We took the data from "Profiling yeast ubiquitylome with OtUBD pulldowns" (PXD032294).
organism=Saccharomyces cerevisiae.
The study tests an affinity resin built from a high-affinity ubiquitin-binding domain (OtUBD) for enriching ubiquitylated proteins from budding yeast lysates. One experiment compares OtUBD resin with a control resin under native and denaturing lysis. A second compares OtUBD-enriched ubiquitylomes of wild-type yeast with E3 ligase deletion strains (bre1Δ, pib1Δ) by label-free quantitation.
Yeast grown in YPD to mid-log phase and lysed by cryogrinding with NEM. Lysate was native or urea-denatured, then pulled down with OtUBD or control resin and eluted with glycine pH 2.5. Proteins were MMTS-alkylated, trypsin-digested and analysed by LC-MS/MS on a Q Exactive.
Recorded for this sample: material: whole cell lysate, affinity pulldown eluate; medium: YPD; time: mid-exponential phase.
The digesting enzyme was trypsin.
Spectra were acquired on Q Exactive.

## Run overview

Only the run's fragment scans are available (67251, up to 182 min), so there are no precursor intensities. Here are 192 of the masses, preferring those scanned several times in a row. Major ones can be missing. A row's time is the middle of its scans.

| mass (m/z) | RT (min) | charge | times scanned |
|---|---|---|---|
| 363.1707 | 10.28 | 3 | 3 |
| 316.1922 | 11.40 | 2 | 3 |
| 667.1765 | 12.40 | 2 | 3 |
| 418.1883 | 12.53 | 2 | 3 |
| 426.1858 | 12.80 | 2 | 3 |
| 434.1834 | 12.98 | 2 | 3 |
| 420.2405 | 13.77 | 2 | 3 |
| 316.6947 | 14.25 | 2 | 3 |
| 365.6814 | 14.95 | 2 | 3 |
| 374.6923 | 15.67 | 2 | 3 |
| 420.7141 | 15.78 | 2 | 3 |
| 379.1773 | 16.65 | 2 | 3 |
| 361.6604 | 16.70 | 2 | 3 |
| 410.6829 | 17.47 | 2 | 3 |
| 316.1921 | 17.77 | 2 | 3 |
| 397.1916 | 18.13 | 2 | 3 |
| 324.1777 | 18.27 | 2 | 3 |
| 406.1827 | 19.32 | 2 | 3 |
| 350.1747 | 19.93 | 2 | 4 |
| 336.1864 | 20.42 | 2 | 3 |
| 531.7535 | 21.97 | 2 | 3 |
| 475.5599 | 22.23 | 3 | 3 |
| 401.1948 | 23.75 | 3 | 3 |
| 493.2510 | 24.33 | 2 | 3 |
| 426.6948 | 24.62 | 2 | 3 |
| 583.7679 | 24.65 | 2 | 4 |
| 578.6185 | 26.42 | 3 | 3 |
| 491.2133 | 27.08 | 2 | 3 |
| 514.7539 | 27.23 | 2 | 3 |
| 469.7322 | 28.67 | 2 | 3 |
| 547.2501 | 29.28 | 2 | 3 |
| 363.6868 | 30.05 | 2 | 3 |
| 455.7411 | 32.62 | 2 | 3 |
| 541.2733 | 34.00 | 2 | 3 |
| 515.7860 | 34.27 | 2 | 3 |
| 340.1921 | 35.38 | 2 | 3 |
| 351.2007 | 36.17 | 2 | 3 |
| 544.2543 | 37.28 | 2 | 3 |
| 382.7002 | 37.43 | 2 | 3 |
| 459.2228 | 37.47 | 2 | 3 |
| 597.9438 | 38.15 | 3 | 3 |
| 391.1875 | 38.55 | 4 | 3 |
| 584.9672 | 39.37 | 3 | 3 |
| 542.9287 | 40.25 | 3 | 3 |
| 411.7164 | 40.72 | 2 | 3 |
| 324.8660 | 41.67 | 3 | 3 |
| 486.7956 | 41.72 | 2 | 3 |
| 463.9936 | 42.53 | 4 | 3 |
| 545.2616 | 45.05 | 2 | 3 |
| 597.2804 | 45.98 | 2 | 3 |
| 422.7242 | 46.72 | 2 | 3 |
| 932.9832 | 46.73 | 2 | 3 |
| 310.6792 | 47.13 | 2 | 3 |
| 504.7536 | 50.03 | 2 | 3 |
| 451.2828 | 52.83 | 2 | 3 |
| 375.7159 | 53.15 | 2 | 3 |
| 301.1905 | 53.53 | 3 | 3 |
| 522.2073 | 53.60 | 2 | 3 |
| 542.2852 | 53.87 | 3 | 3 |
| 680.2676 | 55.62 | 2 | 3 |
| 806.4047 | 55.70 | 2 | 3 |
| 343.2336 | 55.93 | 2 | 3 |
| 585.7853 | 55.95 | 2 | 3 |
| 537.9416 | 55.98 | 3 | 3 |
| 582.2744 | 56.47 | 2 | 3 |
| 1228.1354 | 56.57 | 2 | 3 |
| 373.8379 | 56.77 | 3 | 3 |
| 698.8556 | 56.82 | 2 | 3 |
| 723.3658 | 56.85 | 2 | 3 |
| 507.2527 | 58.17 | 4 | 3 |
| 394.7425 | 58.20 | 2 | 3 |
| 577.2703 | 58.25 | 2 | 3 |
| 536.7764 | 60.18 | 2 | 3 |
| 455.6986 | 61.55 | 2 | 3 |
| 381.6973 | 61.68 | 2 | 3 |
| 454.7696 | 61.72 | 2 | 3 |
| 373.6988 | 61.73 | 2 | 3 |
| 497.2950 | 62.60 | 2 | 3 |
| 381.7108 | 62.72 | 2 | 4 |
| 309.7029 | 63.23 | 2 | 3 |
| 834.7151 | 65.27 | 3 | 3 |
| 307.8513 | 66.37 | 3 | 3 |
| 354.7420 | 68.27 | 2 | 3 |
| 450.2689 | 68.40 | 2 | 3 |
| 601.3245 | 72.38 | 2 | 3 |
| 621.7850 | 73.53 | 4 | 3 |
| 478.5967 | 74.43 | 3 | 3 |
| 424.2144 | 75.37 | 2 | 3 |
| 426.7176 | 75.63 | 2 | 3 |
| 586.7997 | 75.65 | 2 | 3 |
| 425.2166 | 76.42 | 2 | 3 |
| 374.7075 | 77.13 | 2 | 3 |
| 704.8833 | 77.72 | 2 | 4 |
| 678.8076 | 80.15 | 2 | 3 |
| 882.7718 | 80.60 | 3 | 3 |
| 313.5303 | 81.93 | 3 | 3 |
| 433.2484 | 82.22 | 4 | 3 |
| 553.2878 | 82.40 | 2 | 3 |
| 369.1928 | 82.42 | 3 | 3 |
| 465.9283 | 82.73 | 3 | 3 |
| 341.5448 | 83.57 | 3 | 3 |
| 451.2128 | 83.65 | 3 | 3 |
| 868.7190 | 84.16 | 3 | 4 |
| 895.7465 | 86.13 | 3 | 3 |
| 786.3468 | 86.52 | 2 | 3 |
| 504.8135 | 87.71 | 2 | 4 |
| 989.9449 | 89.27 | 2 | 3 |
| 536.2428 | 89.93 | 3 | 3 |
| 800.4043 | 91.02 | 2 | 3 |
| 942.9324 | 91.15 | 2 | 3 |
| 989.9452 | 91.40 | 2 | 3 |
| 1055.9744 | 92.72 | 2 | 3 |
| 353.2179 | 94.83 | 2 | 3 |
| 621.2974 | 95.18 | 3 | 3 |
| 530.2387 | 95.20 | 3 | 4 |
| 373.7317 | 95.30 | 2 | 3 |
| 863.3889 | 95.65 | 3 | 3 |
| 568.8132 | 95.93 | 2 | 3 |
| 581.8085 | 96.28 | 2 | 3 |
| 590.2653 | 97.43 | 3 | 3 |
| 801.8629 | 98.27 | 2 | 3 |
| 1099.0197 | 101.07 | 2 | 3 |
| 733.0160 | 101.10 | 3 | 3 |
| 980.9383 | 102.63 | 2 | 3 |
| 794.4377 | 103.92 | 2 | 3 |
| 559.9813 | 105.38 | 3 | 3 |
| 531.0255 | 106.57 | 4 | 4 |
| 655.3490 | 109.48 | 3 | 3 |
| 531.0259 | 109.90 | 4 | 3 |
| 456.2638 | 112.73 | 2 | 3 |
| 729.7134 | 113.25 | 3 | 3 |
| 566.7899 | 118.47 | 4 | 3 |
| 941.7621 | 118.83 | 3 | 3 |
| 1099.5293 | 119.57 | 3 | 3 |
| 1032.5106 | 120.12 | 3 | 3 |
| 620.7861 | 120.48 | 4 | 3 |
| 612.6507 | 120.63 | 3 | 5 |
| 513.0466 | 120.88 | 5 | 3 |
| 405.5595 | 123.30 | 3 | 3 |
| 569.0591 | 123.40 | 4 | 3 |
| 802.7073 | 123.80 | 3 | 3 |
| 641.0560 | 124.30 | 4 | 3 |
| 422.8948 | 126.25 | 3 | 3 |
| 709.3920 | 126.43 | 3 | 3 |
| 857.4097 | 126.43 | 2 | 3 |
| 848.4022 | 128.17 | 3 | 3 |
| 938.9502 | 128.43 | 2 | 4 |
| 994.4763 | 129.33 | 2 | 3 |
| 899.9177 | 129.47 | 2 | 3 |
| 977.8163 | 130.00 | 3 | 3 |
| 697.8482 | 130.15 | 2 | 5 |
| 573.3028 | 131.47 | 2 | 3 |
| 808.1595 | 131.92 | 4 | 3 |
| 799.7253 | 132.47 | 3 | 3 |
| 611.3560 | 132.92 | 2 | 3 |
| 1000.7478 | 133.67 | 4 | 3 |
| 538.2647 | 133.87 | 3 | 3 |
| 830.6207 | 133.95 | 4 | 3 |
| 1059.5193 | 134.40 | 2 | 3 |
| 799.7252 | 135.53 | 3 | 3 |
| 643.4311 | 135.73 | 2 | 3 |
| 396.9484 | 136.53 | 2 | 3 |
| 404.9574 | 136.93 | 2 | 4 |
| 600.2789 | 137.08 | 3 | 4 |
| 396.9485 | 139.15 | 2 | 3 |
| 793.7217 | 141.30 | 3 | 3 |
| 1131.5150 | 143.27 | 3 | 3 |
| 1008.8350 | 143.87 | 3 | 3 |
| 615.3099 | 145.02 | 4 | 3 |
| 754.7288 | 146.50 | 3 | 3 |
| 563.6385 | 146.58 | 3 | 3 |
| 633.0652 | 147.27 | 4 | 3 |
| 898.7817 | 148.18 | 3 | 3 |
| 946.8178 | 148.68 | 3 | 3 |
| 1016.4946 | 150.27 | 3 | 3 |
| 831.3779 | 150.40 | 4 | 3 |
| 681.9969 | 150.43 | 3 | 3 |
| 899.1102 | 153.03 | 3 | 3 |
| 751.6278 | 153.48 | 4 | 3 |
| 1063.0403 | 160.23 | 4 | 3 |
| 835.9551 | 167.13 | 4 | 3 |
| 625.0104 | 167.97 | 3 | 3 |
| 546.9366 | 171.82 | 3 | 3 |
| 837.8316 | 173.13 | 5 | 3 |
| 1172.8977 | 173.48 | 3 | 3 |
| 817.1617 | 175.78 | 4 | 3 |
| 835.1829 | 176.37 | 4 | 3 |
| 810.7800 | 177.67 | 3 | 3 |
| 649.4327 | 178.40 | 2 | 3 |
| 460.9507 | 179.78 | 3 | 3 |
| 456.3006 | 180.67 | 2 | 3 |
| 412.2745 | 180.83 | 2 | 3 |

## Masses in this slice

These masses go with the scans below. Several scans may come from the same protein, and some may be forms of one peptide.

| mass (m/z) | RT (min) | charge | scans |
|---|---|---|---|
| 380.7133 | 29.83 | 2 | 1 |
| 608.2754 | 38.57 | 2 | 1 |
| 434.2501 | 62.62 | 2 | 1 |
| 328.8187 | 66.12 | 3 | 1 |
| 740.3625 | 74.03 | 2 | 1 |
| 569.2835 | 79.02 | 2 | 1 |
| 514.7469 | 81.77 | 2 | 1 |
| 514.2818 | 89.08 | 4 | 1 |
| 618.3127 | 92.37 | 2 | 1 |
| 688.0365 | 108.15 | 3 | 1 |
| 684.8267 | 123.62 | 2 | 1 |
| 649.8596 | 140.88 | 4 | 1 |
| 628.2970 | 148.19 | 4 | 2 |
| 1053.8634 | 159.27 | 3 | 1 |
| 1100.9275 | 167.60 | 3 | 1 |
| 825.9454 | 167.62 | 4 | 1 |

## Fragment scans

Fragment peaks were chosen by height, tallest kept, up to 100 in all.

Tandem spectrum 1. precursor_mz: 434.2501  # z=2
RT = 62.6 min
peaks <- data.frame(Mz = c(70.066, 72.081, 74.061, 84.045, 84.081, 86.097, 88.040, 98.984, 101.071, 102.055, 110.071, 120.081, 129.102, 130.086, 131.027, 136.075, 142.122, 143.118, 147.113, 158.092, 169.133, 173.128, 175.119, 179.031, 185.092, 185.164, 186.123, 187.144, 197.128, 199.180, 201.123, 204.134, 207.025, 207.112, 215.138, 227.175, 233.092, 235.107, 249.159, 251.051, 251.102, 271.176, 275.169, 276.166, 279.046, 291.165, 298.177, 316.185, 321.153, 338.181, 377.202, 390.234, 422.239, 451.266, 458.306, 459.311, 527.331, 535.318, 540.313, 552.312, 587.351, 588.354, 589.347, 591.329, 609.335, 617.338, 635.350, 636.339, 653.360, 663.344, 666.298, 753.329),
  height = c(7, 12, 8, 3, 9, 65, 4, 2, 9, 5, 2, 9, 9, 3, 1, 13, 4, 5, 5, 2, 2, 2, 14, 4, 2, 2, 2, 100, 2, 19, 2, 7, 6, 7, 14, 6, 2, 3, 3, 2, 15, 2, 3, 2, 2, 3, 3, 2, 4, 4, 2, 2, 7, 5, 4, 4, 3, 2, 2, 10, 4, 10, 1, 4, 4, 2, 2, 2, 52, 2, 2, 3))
Putative peptide: TITTLYR (prob. 0.95)
Fragment annotation:
74.061 a1+
86.097 imm(L/I)
136.075 imm(Y)
158.092 y1-NH3+
175.119 y1+
187.144 a2+
197.128 b2-H2O+
215.138 b2+
298.177 b3-H2O+
316.185 b3+
321.153 y2-NH3+
338.181 y2+
451.266 y3+
552.312 y4+
635.350 y5-H2O+
636.339 y5-NH3+
653.360 y5+

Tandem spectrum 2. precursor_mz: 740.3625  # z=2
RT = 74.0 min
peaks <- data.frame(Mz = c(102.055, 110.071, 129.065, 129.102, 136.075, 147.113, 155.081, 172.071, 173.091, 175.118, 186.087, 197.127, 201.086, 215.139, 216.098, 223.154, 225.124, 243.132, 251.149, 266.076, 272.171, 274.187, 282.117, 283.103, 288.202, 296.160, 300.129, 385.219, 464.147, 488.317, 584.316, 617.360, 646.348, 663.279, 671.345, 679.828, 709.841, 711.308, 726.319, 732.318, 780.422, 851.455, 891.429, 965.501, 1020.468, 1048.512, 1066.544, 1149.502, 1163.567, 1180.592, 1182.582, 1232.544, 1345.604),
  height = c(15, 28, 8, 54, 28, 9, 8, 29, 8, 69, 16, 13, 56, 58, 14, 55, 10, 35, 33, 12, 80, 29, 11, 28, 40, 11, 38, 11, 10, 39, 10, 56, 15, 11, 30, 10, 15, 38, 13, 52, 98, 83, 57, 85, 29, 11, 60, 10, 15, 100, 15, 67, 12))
Putative peptide: NGQNTNAYETVLR (prob. 0.99)
Fragment annotation:
102.055 imm(E)
136.075 imm(Y)
172.071 b2+
175.118 y1+
186.087 internal-GQ
216.098 internal-NT
282.117 b3-H2O+
283.103 b3-NH3+
288.202 y2+
300.129 b3+
488.317 y4+
617.360 y5+
780.422 y6+
851.455 y7+
965.501 y8+
1066.544 y9+
1163.567 y10-NH3+
1180.592 y10+

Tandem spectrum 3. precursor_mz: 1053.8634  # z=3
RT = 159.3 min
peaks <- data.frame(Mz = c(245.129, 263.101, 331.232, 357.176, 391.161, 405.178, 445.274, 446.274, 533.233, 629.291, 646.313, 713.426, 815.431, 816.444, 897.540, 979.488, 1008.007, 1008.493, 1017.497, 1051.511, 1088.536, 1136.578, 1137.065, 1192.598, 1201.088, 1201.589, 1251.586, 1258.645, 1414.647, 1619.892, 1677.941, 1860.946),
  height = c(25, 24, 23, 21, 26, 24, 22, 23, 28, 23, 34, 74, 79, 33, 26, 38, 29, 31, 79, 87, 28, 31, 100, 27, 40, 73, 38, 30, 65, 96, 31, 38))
Putative peptide: AAFDQLLEGLSGPPLHVYYASDGGNAANLAK (prob. 0.99)
Fragment annotation:
263.101 internal-FD
331.232 y3+
357.176 internal-DQL
391.161 internal-FDQ
405.178 b4+
445.274 y4+
533.233 b5+
629.291 b6-NH3+
646.313 b6+
815.431 y9+
979.488 y19++
1008.007 y20++
1017.497 y11+
1051.511 y21++
1088.536 y12+
1136.578 y23++
1192.598 b23-H2O++
1201.088 y24++
1201.589 b23++
1251.586 y13+
1414.647 y14+
1860.946 y18+

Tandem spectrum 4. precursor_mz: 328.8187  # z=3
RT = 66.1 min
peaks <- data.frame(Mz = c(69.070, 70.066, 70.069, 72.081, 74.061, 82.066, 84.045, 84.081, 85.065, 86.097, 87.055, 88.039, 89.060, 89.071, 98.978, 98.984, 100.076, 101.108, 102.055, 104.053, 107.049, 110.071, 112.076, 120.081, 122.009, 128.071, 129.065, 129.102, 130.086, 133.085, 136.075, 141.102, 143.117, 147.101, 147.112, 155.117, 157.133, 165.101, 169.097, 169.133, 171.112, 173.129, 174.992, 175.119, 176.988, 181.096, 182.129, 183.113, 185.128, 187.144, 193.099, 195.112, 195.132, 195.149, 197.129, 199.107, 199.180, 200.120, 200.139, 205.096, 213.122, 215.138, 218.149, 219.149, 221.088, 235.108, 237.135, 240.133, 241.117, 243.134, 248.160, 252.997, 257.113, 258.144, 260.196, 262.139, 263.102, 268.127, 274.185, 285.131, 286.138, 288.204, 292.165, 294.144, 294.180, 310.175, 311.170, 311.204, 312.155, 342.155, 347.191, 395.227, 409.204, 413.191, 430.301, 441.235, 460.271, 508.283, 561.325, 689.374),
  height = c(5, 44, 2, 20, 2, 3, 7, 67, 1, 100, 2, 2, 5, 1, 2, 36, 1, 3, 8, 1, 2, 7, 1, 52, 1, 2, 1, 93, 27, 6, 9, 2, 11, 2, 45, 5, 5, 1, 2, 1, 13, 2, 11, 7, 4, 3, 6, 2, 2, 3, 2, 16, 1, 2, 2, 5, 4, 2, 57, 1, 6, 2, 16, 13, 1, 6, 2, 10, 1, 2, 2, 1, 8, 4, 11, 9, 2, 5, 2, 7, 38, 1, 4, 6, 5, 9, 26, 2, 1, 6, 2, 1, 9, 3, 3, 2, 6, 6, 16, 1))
Putative peptide: FHGAC(+45.99)LYK (prob. 0.90)
Fragment annotation:
74.061 y1++
84.081 imm(K-NH3)
86.097 imm(L/I)
101.108 imm(K)
110.071 imm(H)
120.081 imm(F)
129.102 y1-H2O+
130.086 y1-NH3+
136.075 imm(Y)
147.112 y1+
285.131 b2+
292.165 y2-H2O+
310.175 y2+
342.155 b3+
413.191 b4+

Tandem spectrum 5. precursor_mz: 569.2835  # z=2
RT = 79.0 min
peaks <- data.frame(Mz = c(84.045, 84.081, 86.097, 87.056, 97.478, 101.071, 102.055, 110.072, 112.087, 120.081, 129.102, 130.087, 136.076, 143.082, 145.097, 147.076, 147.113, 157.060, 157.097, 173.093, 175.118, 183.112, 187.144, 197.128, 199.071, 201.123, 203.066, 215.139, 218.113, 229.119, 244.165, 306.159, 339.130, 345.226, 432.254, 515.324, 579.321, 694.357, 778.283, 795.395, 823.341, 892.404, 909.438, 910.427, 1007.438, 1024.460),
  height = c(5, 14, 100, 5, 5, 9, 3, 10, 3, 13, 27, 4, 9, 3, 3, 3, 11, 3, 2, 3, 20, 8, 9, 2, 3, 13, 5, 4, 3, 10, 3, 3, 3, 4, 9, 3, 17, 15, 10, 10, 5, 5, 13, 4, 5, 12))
Putative peptide: LDNTDFSGLR (prob. 0.90)
Fragment annotation:
86.097 imm(L/I)
87.056 imm(N)
112.087 imm(R-NH3)
120.081 imm(F)
175.118 y1+
201.123 a2+
229.119 b2+
345.226 y3+
432.254 y4+
579.321 y5+
694.357 y6+
795.395 y7+
892.404 y8-NH3+
909.438 y8+
1007.438 y9-NH3+
1024.460 y9+

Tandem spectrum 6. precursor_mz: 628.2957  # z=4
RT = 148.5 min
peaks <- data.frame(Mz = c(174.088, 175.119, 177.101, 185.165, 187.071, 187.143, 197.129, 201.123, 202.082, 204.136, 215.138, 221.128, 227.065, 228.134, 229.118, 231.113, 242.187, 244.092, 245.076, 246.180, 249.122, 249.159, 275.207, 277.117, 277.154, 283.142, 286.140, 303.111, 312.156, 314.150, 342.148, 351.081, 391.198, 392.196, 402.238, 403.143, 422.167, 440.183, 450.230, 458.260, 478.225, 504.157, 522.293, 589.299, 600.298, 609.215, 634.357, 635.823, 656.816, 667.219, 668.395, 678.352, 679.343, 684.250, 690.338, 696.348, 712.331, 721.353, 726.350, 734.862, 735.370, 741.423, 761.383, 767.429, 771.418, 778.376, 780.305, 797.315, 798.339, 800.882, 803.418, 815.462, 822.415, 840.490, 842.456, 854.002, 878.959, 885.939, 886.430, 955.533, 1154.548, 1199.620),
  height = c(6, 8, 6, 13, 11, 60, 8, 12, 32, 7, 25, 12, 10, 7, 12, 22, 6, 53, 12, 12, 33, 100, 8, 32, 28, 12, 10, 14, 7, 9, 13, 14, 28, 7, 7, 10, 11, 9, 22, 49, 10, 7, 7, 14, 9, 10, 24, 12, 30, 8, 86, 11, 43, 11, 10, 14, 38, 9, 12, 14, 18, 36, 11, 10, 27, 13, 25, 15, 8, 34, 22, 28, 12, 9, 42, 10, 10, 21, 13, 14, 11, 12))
Putative peptide: none found

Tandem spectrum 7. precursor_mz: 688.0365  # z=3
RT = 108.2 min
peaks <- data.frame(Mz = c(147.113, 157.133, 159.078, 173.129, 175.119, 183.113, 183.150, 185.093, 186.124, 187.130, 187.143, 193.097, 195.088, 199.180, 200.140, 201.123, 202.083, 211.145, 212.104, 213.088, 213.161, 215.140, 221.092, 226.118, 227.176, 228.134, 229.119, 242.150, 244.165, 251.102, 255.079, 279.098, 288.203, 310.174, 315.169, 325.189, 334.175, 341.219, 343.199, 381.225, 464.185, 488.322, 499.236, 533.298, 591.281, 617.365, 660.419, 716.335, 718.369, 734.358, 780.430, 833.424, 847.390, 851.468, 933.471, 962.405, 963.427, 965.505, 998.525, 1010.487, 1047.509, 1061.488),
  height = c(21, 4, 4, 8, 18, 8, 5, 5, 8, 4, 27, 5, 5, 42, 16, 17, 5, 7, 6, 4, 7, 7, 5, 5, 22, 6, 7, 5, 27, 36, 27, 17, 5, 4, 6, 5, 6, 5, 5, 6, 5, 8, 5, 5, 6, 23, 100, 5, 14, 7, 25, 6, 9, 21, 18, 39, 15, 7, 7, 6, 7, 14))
Against scan 2, the neutral mass is about 582.38 Da heavier. Shared peaks include that scan's y1+, y2+, y4+, y5+, y6+, y7+ and y8+.
Putative peptide: LLNLKN(+0.98)GQNTNAYETVLR (prob. 0.65) / LLNLKNGQN(+0.98)TNAYETVLR (prob. 0.15)
Fragment annotation (top candidate):
175.119 y1+
199.180 a2+
227.176 b2+
288.203 y2+
341.219 b3+
488.322 y4+
617.365 y5+
780.430 y6+
851.468 y7+
965.505 y8+

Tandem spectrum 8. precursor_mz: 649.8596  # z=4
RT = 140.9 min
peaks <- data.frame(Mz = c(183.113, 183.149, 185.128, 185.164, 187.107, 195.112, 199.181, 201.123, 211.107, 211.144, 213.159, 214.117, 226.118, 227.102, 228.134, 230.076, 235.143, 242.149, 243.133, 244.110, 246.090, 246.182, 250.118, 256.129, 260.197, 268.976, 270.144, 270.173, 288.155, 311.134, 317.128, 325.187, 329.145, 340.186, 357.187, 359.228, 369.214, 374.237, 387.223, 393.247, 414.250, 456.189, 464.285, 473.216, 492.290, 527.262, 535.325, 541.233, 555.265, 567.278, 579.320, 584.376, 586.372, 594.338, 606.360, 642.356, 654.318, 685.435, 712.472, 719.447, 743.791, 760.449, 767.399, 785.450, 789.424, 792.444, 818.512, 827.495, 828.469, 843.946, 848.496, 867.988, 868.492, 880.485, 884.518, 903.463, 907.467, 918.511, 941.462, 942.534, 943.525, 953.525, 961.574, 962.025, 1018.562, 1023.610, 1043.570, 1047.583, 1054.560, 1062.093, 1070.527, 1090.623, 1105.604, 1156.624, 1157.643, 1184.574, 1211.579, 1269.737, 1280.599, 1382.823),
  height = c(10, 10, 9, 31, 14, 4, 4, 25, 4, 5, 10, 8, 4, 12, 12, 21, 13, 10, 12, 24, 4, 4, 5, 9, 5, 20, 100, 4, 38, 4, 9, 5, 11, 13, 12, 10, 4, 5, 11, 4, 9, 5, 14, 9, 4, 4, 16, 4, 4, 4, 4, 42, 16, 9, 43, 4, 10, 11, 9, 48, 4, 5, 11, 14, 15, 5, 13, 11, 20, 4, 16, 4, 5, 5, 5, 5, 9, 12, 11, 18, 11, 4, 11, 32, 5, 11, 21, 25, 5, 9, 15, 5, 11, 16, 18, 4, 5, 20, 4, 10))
Putative peptide: SSLVSSLSTNTHLLLTDDKPINLK (prob. 0.99)
Fragment annotation:
260.197 y2+
270.144 b3-H2O+
288.155 b3+
325.187 internal-PIN
359.228 a4+
369.214 b4-H2O+
374.237 y3+
387.223 b4+
414.250 y7++
584.376 y5+
712.472 y6+
760.449 y13++
827.495 y7+
867.988 y15++
868.492 y15++ isotope
918.511 y16++
942.534 y8+
953.525 y17-NH3++
962.025 y17++
1018.562 y18++
1043.570 y9+
1062.093 y19++
1105.604 y20++
1269.737 y11+
1382.823 y12+

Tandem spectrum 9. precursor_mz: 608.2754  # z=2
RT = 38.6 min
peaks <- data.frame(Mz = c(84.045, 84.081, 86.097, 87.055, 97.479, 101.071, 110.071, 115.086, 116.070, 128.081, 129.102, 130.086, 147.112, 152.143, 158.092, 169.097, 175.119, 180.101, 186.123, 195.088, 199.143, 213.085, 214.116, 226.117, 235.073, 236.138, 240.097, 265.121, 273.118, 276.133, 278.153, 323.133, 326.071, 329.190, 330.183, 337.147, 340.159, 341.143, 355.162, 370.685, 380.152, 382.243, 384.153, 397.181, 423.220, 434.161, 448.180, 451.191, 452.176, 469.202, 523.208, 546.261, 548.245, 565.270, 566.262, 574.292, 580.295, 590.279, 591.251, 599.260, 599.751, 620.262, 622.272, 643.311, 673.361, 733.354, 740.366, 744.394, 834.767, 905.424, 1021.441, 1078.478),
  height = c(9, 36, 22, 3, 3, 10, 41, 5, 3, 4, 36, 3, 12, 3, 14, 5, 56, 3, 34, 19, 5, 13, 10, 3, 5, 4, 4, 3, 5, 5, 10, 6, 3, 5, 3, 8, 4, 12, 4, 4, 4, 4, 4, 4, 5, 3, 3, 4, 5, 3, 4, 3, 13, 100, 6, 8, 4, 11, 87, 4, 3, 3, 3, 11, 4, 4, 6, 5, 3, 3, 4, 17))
Putative peptide: HGC(+45.99)QAVSGTPGR (prob. 0.90)
Fragment annotation:
84.045 imm(Q-NH3)
101.071 imm(Q)
110.071 imm(H)
158.092 y1-NH3+
175.119 y1+
195.088 b2+
326.071 b3-H2O+
329.190 y3+
574.292 y6+
599.260 prec-H2O++
599.751 prec-NH3++
673.361 y7+
744.394 y8+
1021.441 y10+
1078.478 y11+

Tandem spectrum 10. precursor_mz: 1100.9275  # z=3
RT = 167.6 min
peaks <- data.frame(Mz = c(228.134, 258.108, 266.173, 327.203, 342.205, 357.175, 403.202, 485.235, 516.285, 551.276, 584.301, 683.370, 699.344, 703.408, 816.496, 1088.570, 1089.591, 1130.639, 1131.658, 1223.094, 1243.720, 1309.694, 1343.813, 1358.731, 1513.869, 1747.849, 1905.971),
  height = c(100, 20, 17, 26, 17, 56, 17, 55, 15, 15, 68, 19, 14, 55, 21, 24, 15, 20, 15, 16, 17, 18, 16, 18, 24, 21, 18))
Putative peptide: NIEQVVLTNIGNVNDYGNVINTVISNINKK with an M+1 precursor (prob. 0.90)
Fragment annotation:
228.134 b2+
258.108 internal-EQ
327.203 internal-QVV
357.175 b3+
485.235 b4+
584.301 b5+
683.370 b6+
703.408 y6+
816.496 y7+
1088.570 y20++
1130.639 y10+
1243.720 y11+
1358.731 y25++
1513.869 y14+

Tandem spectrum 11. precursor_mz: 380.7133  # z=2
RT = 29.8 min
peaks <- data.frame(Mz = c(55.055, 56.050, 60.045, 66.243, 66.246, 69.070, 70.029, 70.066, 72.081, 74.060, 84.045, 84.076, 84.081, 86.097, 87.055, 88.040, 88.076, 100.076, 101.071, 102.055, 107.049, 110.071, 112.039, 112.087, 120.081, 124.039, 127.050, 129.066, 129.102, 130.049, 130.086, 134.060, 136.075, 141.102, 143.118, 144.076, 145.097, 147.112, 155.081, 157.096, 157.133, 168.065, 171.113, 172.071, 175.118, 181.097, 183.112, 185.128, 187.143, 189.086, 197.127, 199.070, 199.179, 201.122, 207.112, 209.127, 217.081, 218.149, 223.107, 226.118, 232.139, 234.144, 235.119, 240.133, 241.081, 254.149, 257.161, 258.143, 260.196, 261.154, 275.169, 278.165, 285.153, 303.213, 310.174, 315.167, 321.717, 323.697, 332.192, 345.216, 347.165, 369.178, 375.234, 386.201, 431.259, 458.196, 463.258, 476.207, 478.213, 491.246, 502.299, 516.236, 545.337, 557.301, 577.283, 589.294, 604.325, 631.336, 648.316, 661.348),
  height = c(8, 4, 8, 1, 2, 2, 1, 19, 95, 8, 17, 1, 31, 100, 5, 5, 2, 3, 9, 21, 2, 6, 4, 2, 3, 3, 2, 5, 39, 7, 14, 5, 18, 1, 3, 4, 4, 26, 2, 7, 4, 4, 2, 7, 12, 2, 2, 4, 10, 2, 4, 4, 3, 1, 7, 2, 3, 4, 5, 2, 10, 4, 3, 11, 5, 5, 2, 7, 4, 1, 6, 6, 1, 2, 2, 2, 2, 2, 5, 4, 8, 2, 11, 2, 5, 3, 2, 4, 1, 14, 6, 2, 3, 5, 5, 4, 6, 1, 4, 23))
Putative peptide: VGISEQK (prob. 0.98)
Fragment annotation:
60.045 imm(S)
72.081 imm(V)
84.045 imm(E-H2O)
84.081 imm(K-NH3)
86.097 imm(L/I)
101.071 imm(Q)
102.055 imm(E)
129.102 a2+
130.086 y1-NH3+
143.118 internal-GI-CO
147.112 y1+
157.096 b2+
171.113 internal-GI
183.112 internal-IS-H2O
189.086 internal-SE-CO
199.070 internal-SE-H2O
201.122 internal-IS
217.081 internal-SE
257.161 y2-H2O+
258.143 y2-NH3+
275.169 y2+
386.201 y3-H2O+
491.246 y4+
604.325 y5+
661.348 y6+

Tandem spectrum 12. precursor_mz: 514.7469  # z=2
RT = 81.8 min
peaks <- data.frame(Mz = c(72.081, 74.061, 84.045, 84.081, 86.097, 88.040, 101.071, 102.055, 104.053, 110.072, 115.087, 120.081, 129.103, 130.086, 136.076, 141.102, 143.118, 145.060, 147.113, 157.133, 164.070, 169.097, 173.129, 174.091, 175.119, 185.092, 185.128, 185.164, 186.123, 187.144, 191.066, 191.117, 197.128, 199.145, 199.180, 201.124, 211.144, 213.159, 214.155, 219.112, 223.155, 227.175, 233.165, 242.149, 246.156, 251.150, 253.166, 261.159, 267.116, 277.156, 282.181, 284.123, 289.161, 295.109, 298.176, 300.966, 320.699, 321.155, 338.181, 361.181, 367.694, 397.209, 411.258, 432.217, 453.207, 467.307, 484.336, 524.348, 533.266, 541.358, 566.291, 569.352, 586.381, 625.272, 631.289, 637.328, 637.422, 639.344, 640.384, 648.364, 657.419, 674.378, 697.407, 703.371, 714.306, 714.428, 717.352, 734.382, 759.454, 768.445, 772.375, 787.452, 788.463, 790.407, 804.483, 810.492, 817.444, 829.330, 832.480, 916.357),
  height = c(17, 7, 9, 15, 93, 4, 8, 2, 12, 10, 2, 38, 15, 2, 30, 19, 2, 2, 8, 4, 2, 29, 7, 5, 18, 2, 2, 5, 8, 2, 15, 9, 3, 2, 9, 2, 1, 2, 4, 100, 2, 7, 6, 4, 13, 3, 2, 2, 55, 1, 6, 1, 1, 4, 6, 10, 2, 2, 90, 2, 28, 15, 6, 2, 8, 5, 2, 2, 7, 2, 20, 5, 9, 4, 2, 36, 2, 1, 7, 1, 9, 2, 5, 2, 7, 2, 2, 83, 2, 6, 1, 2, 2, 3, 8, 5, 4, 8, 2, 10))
Putative peptide: YMPAIDYR (prob. 0.99)
Fragment annotation:
86.097 imm(L/I)
88.040 imm(D)
104.053 imm(M)
136.076 imm(Y)
141.102 internal-PA-CO
157.133 internal-AI-CO
169.097 internal-PA
175.119 y1+
185.128 internal-AI
267.116 a2+
282.181 internal-PAI
295.109 b2+
321.155 y2-NH3+
338.181 y2+
367.694 y6++
397.209 internal-PAID
453.207 y3+
566.291 y4+
637.328 y5+
717.352 y6-NH3+
734.382 y6+

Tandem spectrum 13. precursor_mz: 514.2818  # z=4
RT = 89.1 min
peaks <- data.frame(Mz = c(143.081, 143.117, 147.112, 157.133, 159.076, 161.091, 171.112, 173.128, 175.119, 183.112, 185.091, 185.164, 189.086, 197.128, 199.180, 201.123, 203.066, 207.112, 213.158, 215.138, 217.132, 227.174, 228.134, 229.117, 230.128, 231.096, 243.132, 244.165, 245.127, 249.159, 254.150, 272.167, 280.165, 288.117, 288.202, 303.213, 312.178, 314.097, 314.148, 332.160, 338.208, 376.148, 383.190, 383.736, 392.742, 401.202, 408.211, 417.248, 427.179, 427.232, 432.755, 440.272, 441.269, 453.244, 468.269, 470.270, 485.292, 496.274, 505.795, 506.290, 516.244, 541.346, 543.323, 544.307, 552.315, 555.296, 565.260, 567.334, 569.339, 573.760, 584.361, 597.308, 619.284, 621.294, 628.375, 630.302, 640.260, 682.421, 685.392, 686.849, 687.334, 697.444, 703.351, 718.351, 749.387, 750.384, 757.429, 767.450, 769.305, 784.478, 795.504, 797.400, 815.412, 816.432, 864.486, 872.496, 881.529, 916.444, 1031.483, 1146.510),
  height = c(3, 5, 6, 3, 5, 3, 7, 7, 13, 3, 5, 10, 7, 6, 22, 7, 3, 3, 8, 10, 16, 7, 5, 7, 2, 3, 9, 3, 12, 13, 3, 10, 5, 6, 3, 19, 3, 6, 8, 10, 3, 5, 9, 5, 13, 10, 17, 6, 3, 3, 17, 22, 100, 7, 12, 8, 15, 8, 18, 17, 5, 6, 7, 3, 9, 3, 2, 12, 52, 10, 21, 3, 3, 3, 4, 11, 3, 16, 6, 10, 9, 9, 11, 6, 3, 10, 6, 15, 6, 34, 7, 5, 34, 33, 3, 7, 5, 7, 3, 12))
Putative peptide: KNINVLLIDSEPYDHRK (prob. 0.99)
Fragment annotation:
147.112 y1+
303.213 y2+
376.148 internal-PYD
408.211 y6++
440.272 y3+
453.244 b4-NH3+
470.270 b4+
516.244 y8++
541.346 a5+
552.315 b5-NH3+
555.296 y4+
569.339 b5+
573.760 y9++
621.294 y10-H2O++
630.302 y10++
682.421 b6+
686.849 y11++
718.351 y5+
795.504 b7+
797.400 y6-H2O+
815.412 y6+
1031.483 y8+
1146.510 y9+

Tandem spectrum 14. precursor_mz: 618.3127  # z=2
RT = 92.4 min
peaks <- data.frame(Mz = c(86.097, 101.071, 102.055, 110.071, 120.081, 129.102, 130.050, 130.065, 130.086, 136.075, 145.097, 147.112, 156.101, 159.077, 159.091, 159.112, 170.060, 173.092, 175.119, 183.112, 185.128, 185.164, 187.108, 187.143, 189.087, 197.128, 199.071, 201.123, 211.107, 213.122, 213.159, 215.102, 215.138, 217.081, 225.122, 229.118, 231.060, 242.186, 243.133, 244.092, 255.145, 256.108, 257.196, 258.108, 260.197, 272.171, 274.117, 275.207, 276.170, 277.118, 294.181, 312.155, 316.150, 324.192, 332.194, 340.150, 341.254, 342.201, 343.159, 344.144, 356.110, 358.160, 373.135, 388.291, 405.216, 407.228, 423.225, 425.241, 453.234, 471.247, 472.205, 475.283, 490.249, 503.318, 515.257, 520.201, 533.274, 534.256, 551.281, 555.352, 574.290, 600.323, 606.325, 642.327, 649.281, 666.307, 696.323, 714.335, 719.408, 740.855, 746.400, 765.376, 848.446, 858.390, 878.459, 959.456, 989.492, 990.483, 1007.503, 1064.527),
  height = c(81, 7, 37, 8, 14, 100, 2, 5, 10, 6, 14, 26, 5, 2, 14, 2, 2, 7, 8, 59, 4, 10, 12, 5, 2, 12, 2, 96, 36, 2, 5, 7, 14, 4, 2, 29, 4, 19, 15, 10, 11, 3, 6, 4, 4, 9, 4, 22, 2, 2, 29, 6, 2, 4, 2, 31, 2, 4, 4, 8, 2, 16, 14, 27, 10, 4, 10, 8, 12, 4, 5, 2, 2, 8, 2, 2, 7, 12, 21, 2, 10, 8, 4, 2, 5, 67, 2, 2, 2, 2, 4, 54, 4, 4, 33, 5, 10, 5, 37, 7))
Putative peptide: EVELVDQEFK (prob. 0.99)
Fragment annotation:
86.097 imm(L/I)
101.071 imm(Q)
102.055 a1+
120.081 imm(F)
129.102 y1-H2O+
130.086 y1-NH3+
147.112 y1+
185.164 internal-LV-CO
187.108 internal-VD-CO
201.123 a2+
211.107 b2-H2O+
213.159 internal-LV
215.102 internal-VD
215.138 internal-EL-CO
225.122 internal-EL-H2O
229.118 b2+
243.133 internal-EL
244.092 internal-DQ
258.108 internal-QE
276.170 y2-H2O+
277.118 internal-EF
294.181 y2+
324.192 internal-VEL-H2O
340.150 b3-H2O+
342.201 internal-VEL
343.159 internal-VDQ
358.160 b3+
373.135 internal-DQE
405.216 y3-H2O+
423.225 y3+
453.234 b4-H2O+
471.247 b4+
472.205 internal-VDQE
520.201 internal-DQEF
533.274 y4-H2O+
534.256 y4-NH3+
551.281 y4+
649.281 y5-NH3+
666.307 y5+
765.376 y6+
878.459 y7+
989.492 y8-H2O+
990.483 y8-NH3+
1007.503 y8+

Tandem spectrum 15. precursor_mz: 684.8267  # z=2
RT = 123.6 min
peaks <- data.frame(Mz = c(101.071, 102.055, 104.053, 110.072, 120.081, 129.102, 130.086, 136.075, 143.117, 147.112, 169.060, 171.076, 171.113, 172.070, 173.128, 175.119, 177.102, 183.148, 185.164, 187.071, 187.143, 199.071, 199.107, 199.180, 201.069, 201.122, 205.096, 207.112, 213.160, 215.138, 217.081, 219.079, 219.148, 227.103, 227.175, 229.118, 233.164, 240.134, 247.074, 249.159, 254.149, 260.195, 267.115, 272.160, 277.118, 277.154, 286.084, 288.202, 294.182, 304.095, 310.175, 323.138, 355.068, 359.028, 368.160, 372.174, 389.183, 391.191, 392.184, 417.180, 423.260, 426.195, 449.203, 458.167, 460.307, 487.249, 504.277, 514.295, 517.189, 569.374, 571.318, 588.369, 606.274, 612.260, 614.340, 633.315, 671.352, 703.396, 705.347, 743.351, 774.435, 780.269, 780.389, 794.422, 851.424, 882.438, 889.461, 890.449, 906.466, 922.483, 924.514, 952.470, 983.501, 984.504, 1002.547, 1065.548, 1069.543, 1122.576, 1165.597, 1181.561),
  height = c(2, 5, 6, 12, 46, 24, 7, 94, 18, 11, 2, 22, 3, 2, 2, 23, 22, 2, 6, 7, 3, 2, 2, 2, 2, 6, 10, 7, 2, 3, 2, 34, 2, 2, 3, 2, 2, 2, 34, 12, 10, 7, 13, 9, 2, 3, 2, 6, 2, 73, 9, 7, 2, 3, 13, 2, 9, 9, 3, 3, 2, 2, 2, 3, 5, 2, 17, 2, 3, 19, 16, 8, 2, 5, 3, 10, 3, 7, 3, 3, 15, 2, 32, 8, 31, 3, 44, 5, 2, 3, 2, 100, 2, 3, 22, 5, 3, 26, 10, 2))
Putative peptide: DMGITAFELSER (prob. 0.99)
Fragment annotation:
102.055 imm(E)
104.053 imm(M)
120.081 imm(F)
143.117 internal-GI-CO
171.113 internal-GI
173.128 internal-LS-CO
175.119 y1+
187.143 internal-IT-CO
199.071 internal-SE-H2O
201.122 internal-LS
215.138 internal-IT
217.081 internal-SE
219.079 a2+
247.074 b2+
254.149 internal-GIT-H2O
272.160 internal-GIT
277.118 internal-FE
286.084 b3-H2O+
304.095 b3+
389.183 a4+
391.191 y3+
417.180 b4+
449.203 internal-TAFE
487.249 y4-NH3+
504.277 y4+
633.315 y5+
780.389 y6+
851.424 y7+
952.470 y8+
1065.548 y9+
1122.576 y10+

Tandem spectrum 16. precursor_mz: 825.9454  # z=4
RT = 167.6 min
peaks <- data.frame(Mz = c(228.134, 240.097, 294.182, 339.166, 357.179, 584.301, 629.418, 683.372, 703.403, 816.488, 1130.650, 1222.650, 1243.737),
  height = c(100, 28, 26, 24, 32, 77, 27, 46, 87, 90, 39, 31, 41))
Putative peptide: NIEQVVLTNIGNVNDYGNVINTVISNINKK with an M+1 precursor (prob. 0.80)
Fragment annotation:
228.134 b2+
339.166 b3-H2O+
357.179 b3+
584.301 b5+
683.372 b6+
703.403 y6+
816.488 y7+
1130.650 y10+
1243.737 y11+

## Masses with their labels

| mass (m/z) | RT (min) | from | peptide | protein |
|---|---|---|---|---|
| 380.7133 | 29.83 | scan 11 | VGISEQK | RKR1 |
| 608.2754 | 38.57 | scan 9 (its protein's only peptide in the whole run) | HGC(+45.99)QAVSGTPGR | FAL1 (rests on one peptide) |
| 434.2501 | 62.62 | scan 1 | TITTLYR | RKR1 (or a close relative) |
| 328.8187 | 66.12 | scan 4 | FHGAC(+45.99)LYK | RKR1 |
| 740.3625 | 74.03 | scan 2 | NGQNTNAYETVLR | RKR1 |
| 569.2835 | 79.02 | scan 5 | LDNTDFSGLR | MET5 |
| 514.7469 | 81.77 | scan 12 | YMPAIDYR | RKR1 |
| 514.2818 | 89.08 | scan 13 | KNINVLLIDSEPYDHRK | MET5 |
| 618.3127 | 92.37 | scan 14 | EVELVDQEFK | RKR1 |
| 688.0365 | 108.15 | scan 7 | LLNLKN(+0.98)GQNTNAYETVLR (uncertain) | RKR1, if the peptide is right |
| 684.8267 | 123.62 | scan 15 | DMGITAFELSER | RKR1 |
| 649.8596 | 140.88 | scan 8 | SSLVSSLSTNTHLLLTDDKPINLK | RKR1 |
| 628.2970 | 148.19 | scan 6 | no label | - |
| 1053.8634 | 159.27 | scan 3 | AAFDQLLEGLSGPPLHVYYASDGGNAANLAK | MET5 |
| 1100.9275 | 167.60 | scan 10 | NIEQVVLTNIGNVNDYGNVINTVISNINKK with an M+1 precursor | MET5 |
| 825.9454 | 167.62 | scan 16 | NIEQVVLTNIGNVNDYGNVINTVISNINKK with an M+1 precursor (uncertain) | MET5, if the peptide is right |

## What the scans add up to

- Scans 1, 2, 4, 8, 11, 12, 14 and 15: 8 peptides of E3 ubiquitin-protein ligase listerin (RKR1, Q04781). These scans cover residues 254-266, 654-660, 776-807, 989-998, 1067-1078, 1462-1468 and 1534-1541 of its 1562 residues. 1 of the peptides could also come from a close relative. Scan 7 may belong here too.
- Scans 3, 5, 10 and 13: 4 peptides of Sulfite reductase [NADPH] subunit beta (MET5, P47169). These scans cover residues 283-312, 502-518, 668-698 and 1285-1294 of its 1442 residues. Scan 16 may belong here too.